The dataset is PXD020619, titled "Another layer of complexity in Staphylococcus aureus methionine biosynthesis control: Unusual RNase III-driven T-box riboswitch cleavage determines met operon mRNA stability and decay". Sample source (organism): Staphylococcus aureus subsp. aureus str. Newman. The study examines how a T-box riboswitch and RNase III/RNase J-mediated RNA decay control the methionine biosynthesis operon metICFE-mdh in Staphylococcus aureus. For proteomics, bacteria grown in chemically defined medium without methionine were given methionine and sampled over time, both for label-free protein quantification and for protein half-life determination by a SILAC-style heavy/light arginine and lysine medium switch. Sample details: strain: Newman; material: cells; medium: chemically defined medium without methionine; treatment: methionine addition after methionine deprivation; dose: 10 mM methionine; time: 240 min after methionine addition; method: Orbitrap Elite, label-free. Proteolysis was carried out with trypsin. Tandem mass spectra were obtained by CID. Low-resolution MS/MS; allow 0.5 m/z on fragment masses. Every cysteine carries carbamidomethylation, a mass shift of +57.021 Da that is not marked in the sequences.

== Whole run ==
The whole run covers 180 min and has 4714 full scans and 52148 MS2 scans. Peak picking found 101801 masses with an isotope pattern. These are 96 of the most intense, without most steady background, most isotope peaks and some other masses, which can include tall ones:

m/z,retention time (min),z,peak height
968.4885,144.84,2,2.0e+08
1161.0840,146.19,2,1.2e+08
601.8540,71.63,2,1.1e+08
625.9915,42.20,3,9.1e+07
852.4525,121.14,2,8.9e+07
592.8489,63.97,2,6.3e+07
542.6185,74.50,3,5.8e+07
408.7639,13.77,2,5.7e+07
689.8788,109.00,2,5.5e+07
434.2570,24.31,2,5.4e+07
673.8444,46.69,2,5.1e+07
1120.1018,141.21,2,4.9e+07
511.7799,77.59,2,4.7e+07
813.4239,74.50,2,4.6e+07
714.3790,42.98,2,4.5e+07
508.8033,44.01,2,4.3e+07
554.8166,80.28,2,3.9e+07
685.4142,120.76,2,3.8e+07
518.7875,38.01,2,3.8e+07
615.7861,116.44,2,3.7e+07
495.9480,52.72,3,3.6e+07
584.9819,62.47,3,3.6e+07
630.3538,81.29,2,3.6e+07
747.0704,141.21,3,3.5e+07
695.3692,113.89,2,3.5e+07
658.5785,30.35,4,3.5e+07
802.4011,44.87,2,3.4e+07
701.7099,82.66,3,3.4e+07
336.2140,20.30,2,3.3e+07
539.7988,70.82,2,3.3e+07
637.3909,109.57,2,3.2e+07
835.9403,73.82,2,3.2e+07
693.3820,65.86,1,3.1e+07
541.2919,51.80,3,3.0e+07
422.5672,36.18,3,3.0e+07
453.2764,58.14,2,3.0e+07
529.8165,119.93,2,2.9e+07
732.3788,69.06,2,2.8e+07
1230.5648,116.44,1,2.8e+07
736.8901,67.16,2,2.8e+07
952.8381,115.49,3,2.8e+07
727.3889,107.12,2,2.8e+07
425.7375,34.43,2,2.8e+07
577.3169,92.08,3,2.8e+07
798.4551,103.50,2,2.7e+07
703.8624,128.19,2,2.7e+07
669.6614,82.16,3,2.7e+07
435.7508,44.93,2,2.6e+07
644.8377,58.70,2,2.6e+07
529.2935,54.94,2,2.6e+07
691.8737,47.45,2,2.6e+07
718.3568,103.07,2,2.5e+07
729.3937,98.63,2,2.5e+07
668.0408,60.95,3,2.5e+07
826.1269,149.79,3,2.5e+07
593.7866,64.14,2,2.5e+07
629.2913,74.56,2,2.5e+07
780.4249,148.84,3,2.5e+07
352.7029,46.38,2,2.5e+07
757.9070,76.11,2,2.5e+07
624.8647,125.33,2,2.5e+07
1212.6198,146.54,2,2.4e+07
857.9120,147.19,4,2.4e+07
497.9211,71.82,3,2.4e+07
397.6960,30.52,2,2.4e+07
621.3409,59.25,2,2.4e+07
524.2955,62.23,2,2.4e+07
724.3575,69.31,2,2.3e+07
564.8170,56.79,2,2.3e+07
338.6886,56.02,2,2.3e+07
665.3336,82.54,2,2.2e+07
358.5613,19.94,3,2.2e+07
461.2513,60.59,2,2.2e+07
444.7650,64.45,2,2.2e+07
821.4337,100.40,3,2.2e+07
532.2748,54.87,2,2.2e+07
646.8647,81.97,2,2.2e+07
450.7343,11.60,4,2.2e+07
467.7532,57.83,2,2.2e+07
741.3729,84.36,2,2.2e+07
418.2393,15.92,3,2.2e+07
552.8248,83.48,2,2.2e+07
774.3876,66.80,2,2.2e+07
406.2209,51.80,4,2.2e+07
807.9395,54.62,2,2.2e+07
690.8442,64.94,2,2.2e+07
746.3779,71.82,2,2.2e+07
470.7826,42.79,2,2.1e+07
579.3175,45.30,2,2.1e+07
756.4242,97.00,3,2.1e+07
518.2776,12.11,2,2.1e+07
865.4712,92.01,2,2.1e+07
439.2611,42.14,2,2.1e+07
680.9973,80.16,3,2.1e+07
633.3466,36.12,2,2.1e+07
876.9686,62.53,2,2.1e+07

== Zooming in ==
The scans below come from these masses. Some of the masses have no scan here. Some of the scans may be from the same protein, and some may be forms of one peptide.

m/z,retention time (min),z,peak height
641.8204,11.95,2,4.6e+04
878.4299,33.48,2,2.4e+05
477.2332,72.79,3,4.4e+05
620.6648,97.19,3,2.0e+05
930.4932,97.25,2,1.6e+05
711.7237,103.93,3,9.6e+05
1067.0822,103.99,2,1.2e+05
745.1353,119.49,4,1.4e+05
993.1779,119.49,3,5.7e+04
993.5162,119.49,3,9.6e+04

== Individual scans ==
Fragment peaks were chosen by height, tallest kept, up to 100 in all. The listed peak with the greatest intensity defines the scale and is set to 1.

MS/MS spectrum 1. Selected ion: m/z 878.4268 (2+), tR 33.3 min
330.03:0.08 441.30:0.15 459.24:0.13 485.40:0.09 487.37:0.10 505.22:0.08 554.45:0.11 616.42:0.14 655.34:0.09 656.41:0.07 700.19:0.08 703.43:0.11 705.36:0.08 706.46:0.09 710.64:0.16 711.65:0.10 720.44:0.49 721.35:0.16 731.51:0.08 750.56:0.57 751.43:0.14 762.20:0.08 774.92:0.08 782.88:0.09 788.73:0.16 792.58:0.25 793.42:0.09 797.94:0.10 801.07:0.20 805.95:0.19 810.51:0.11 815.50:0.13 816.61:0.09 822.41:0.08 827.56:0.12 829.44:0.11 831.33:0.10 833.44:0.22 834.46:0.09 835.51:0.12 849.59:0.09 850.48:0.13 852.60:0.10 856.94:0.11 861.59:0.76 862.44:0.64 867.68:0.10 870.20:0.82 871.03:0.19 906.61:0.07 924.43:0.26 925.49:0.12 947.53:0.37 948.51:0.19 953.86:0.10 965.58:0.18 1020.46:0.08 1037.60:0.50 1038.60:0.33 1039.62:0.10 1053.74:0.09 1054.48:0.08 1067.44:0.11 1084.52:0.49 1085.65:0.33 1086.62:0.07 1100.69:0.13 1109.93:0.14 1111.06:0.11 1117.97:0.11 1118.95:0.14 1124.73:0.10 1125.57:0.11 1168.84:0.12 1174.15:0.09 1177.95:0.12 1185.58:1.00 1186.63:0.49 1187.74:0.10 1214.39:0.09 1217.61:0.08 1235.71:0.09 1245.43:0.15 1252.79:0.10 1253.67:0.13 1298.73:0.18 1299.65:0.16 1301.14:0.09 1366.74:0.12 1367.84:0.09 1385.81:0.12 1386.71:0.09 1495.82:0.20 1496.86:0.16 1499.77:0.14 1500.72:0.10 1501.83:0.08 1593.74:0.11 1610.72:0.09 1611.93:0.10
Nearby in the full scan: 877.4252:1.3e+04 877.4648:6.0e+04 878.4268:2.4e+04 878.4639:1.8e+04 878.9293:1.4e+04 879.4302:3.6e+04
Leading candidate: no peptide assigned

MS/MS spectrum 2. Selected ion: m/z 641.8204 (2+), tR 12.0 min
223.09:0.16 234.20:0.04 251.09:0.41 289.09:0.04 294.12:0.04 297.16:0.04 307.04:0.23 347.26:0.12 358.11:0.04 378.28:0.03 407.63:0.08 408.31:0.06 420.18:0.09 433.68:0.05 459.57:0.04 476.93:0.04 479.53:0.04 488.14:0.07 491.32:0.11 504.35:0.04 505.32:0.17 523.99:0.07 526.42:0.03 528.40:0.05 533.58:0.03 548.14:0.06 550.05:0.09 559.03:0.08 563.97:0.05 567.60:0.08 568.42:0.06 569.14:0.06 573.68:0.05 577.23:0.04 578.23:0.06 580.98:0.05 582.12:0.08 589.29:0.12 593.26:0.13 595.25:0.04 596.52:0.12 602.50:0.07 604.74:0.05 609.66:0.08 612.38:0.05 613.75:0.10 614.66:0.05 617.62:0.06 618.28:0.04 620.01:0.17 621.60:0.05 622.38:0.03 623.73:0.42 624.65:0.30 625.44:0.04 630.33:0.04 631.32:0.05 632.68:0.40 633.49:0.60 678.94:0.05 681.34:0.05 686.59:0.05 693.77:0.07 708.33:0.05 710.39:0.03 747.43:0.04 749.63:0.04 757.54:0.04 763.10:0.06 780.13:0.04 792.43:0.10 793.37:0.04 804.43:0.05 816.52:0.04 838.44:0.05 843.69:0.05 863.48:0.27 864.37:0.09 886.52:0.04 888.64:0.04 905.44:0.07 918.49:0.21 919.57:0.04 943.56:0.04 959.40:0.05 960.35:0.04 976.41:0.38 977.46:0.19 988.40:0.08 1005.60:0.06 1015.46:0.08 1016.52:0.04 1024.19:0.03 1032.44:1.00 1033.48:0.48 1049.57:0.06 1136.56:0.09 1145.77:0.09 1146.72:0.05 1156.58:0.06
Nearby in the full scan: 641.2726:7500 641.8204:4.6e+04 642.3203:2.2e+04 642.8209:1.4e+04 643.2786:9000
Leading candidate: HINNNAQAICK
Estimated confidence: 99%
Other candidates: none found
Fragment annotation: 307.04 = y2; 420.18 = y3; 491.32 = y4; 804.43 = y7; 918.49 = y8; 1032.44 = y9; 1145.77 = y10; 251.09 = b2; 593.26 = b5; 792.43 = b7; 863.48 = b8; 976.41 = b9; 1136.56 = b10; 289.09 = y2-H2O; 1015.46 = y9-NH3; 347.26 = b3-H2O; 959.40 = b9-NH3; 223.09 = a2; 632.68 = precursor-H2O++; 793.37 = b7 iso1; 864.37 = b8 iso1; 919.57 = y8 iso1; 960.35 = b9-NH3 iso1; 977.46 = b9 iso1; 1016.52 = y9-NH3 iso1; 1033.48 = y9 iso1; 1146.72 = y10 iso1

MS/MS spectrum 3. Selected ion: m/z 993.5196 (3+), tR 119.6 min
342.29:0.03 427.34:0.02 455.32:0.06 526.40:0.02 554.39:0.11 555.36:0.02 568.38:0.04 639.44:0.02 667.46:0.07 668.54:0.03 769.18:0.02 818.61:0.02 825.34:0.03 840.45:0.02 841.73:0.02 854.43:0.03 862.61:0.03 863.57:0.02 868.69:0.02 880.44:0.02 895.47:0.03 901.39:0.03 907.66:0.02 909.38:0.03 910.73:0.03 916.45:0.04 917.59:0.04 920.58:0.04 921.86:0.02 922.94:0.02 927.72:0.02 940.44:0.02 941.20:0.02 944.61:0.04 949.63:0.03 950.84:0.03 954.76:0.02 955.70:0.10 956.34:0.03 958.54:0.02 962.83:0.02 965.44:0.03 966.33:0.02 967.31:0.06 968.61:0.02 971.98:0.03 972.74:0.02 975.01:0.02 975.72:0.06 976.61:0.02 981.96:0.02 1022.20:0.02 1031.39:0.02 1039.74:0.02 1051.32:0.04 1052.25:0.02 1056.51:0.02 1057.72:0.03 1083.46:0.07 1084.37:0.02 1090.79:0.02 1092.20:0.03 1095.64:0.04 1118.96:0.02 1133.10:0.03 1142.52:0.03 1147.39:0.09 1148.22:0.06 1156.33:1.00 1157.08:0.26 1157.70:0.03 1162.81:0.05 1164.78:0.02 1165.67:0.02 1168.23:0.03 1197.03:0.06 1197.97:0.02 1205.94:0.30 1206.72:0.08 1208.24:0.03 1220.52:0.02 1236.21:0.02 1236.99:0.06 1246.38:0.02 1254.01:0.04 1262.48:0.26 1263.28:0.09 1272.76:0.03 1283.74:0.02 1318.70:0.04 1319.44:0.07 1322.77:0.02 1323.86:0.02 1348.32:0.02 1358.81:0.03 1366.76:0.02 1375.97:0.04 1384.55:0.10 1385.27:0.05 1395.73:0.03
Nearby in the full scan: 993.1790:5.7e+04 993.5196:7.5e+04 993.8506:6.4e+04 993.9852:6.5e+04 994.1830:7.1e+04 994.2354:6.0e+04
Leading candidate: IPMLLVPLGLDQSRGDQIDNANHFADK at M+1
Estimated confidence: 70%
Other candidates: IPMLLVPLGLDQ(deam)SRGDQIDNANHFADK (confidence 10%)
Either deamidation, or the instrument picked a heavier isotope.
Fragment annotation (best match): 916.45 = y8; 1156.33 = y21++; 1205.94 = y22++; 1262.48 = y23++; 1318.70 = y24++; 1384.55 = y25++; 955.70 = y26+++; 342.29 = b3; 455.32 = b4; 568.38 = b5; 667.46 = b6; 1162.81 = b11; 1147.39 = y21-H2O++ or y21-NH3++; 668.54 = b6 iso1

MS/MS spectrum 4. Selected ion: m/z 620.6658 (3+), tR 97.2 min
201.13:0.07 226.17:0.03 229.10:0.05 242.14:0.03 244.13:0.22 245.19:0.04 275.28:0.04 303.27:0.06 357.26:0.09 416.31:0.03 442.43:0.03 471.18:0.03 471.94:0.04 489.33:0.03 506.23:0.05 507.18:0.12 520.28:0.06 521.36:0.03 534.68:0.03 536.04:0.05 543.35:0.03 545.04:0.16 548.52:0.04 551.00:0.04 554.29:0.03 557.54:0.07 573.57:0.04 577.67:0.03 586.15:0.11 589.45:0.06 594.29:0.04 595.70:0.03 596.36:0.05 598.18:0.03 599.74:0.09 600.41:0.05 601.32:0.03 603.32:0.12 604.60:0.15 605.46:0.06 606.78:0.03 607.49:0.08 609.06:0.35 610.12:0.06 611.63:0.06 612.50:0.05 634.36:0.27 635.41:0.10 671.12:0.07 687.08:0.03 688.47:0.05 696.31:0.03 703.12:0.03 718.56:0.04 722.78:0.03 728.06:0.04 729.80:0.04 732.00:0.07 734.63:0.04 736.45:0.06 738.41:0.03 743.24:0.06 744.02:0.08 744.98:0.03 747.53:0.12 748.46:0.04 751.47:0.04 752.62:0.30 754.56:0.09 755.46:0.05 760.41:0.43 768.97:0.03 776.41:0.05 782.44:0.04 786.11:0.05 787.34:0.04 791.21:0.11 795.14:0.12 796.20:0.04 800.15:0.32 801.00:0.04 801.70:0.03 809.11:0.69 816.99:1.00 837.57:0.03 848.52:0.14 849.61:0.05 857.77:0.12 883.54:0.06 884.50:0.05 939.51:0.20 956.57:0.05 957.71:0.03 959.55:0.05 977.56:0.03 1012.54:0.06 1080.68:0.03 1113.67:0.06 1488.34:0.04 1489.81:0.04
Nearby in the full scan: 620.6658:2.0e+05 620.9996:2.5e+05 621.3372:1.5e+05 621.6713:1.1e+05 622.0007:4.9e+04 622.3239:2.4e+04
Leading candidate: KIYTTFEETLNYLPK
Estimated confidence: 99%
Other candidates: none found
Fragment annotation: 244.13 = y2; 357.26 = y3; 520.28 = y4; 634.36 = y5; 747.53 = y6; 848.52 = y7; 977.56 = y8; 242.14 = b2; 506.23 = b4; 607.49 = b5; 754.56 = b6; 883.54 = b7; 442.43 = b7++; 1012.54 = b8; 507.18 = b8++; 1113.67 = b9; 752.62 = b12++; 809.11 = b13++; 545.04 = y9-H2O++; 736.45 = b6-H2O; 800.15 = b13-H2O++; 857.77 = b14++ or y14-H2O++; 635.41 = y5 iso1; 748.46 = y6 iso1; 755.46 = b6 iso1; 849.61 = y7 iso1

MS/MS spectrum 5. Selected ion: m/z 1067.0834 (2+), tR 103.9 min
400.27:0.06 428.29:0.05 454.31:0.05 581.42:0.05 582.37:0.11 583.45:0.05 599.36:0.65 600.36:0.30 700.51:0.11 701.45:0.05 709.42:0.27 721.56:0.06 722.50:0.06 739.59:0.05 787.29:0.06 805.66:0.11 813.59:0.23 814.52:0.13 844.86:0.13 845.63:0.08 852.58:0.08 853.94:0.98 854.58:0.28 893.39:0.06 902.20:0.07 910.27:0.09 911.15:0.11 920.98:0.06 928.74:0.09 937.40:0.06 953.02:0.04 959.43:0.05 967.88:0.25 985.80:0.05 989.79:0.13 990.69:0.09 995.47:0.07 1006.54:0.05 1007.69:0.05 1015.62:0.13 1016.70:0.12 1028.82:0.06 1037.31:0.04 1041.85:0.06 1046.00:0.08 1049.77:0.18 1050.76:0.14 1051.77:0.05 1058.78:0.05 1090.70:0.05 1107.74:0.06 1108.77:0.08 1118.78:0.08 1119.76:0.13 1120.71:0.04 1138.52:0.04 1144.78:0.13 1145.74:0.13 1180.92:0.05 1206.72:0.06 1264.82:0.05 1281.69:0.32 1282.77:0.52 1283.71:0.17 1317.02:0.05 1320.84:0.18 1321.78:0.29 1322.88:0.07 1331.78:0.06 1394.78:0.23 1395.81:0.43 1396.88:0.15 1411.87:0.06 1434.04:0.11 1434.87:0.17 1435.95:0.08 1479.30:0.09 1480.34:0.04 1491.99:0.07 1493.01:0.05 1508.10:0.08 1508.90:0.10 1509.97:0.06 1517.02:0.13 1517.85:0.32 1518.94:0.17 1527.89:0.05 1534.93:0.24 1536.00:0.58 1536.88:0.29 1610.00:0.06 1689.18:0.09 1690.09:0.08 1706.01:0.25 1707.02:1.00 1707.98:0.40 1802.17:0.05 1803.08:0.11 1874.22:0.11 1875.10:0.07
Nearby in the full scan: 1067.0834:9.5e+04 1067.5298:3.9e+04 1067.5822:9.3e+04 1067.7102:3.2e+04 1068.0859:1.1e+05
Leading candidate: SLNIPTIIHESDLTPGLANK
Estimated confidence: 99%
Other candidates: none found
Fragment annotation: 599.36 = y6; 700.51 = y7; 813.59 = y8; 928.74 = y9; 1015.62 = y10; 1144.78 = y11; 1281.69 = y12; 1394.78 = y13; 1706.01 = y16; 853.94 = y16++; 910.27 = y17++; 739.59 = b7; 852.58 = b8; 989.79 = b9; 1118.78 = b10; 1320.84 = b12; 1534.93 = b14; 581.42 = y6-H2O; 582.37 = y6-NH3; 721.56 = b7-H2O; 722.50 = b7-NH3; 1517.85 = b14-NH3; 400.27 = a4; 1090.70 = a10; 583.45 = y6-NH3 iso1; 600.36 = y6 iso1; 701.45 = y7 iso1; 814.52 = y8 iso1; 990.69 = b9 iso1; 1518.94 = b14-NH3 iso1

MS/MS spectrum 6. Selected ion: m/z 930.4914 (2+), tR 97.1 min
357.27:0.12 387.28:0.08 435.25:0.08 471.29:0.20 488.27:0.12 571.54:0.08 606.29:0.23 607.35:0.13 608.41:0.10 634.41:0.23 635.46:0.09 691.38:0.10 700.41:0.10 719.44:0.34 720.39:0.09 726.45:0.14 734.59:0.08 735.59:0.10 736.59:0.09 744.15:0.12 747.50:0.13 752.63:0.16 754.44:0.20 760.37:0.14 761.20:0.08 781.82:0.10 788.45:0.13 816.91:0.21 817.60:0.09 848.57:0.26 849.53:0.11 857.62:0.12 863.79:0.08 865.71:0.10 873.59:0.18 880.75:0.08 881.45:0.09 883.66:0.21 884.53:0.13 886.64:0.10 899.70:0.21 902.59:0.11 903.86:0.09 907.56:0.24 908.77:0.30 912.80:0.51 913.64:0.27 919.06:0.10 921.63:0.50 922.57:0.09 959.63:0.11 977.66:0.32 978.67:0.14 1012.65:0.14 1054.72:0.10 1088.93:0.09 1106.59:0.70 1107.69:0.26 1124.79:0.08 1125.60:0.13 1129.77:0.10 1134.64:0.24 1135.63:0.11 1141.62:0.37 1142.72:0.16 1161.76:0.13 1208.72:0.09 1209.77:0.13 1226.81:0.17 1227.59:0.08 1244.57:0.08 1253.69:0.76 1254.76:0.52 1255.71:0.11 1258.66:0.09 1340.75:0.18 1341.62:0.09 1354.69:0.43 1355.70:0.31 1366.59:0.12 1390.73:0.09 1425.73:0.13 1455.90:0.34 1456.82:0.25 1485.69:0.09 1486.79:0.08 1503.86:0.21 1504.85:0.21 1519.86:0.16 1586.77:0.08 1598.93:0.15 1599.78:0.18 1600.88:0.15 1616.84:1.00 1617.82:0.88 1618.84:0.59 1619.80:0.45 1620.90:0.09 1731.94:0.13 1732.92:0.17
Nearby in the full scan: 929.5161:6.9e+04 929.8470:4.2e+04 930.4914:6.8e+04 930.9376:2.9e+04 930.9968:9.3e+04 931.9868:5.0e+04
Same neutral mass as scan 4, at another charge and at about the same time. Recurring here: that scan's b5, b6, b8, y3, y5, y6, y7 and y8.
Leading candidate: KIYTTFEETLNYLPK
Estimated confidence: 99%
Other candidates: none found
Fragment annotation: 357.27 = y3; 634.41 = y5; 747.50 = y6; 848.57 = y7; 977.66 = y8; 1106.59 = y9; 1253.69 = y10; 1354.69 = y11; 1455.90 = y12; 1618.84 = y13; 1731.94 = y14; 607.35 = b5; 754.44 = b6; 1012.65 = b8; 1226.81 = b10; 1340.75 = b11; 1503.86 = b12; 1616.84 = b13; 719.44 = y12-H2O++; 387.28 = b3-H2O; 488.27 = b4-H2O; 1208.72 = b10-H2O; 1485.69 = b12-H2O; 1598.93 = b13-H2O; 726.45 = a6; 857.62 = b14++ or y14-H2O++; 921.63 = precursor-H2O++; 635.46 = y5 iso1; 849.53 = y7 iso1; 978.67 = y8 iso1; 1107.69 = y9 iso1; 1254.76 = y10 iso1; 1341.62 = b11 iso1; 1355.70 = y11 iso1; 1456.82 = y12 iso1; 1504.85 = b12 iso1; 1617.82 = b13 iso1; 1619.80 = y13 iso1; 1732.92 = y14 iso1

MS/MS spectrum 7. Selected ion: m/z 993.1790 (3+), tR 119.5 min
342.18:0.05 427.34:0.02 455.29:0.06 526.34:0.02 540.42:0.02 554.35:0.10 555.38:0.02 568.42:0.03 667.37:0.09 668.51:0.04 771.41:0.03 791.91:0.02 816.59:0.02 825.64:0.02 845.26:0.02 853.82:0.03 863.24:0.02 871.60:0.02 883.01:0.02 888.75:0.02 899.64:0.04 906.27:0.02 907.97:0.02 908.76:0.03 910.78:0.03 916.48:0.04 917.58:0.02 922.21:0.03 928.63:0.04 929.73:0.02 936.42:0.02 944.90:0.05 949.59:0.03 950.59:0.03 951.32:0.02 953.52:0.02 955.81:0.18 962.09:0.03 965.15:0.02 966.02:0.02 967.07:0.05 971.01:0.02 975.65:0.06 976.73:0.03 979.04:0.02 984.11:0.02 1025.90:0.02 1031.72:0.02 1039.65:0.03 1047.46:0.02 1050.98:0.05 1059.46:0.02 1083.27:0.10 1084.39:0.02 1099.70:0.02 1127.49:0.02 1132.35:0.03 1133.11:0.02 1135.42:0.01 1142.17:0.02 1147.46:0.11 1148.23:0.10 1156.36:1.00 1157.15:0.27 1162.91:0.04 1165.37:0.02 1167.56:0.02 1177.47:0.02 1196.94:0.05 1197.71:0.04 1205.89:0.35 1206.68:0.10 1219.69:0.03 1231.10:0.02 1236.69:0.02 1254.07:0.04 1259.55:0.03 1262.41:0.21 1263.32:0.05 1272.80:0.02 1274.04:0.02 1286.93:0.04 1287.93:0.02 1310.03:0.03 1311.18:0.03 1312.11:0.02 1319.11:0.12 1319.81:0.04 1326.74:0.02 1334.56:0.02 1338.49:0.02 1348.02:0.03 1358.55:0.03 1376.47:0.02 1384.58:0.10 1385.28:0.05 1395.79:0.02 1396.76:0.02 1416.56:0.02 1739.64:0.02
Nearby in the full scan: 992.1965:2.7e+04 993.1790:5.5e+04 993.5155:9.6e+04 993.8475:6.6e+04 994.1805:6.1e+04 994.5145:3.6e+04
Leading candidate: IPMLLVPLGLDQSRGDQIDNANHFADK
Estimated confidence: 99%
Other candidates: none found
Fragment annotation: 1050.98 = y19++; 1156.36 = y21++; 1205.89 = y22++; 1262.41 = y23++; 1319.11 = y24++; 1384.58 = y25++; 955.81 = y26+++; 342.18 = b3; 455.29 = b4; 568.42 = b5; 667.37 = b6; 853.82 = b16++; 1127.49 = y10-NH3; 1147.46 = y21-H2O++ or y21-NH3++; 668.51 = b6 iso1

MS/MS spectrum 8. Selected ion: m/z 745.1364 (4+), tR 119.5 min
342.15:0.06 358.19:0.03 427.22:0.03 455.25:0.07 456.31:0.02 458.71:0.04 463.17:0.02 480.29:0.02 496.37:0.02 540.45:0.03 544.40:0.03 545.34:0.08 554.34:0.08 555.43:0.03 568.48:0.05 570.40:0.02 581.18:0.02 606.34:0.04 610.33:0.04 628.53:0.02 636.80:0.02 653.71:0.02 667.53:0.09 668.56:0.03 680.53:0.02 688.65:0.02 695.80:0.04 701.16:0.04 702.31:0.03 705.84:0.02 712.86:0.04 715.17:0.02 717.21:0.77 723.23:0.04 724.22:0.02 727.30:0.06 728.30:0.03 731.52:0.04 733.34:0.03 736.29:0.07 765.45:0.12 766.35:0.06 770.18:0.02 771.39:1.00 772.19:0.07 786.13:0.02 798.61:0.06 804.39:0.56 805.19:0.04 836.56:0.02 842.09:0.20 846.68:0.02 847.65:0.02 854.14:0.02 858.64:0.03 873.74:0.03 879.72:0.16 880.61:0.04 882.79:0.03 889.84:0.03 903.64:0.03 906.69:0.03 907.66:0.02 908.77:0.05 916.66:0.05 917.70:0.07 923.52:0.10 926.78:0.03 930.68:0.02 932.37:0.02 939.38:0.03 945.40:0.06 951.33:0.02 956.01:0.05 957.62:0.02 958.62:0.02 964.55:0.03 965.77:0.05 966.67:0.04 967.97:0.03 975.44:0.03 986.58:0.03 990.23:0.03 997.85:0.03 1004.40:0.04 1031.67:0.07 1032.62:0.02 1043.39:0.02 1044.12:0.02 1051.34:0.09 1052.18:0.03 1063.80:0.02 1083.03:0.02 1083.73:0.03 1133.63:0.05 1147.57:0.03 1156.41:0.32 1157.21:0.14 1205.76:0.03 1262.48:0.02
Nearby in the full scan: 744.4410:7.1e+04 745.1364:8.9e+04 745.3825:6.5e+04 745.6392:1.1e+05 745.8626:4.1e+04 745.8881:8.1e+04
The same neutral mass as scan 7, in a different charge state and at about the same time. The peaks in common include scan 7's b5, b6, y19++ and y21++.
Leading candidate: IPMLLVPLGLDQSRGDQIDNANHFADK
Estimated confidence: 99%
Other candidates: none found
Fragment annotation: 480.29 = y4; 731.52 = y6; 1051.34 = y19++; 1156.41 = y21++; 771.39 = y21+++; 804.39 = y22+++; 842.09 = y23+++; 879.72 = y24+++; 923.52 = y25+++; 568.48 = b5; 667.53 = b6; 668.56 = b6 iso1

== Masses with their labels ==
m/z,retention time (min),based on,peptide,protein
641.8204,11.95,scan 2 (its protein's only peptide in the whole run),HINNNAQAICK,Uncharacterized protein (A0A0H3KCM8) (rests on one peptide)
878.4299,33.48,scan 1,unassigned,-
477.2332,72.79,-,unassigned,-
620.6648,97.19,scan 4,KIYTTFEETLNYLPK,murG
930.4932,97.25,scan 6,KIYTTFEETLNYLPK,murG
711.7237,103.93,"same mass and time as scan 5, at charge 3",SLNIPTIIHESDLTPGLANK,murG
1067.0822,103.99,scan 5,SLNIPTIIHESDLTPGLANK,murG
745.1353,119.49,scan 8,IPMLLVPLGLDQSRGDQIDNANHFADK,murG
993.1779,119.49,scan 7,IPMLLVPLGLDQSRGDQIDNANHFADK,murG
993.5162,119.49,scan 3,IPMLLVPLGLDQSRGDQIDNANHFADK at M+1 (uncertain),"murG, if the peptide is right"

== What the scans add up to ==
- Scans 4, 5, 6, 7 and 8: 3 peptides of UDP-N-acetylglucosamine--N-acetylmuramyl-(pentapeptide) pyrophosphoryl-undecaprenol N-acetylglucosamine transferase (murG, A6QGX0). These scans cover residues 114-133, 141-155 and 274-300 of its 356 residues. Scan 3 may belong here too.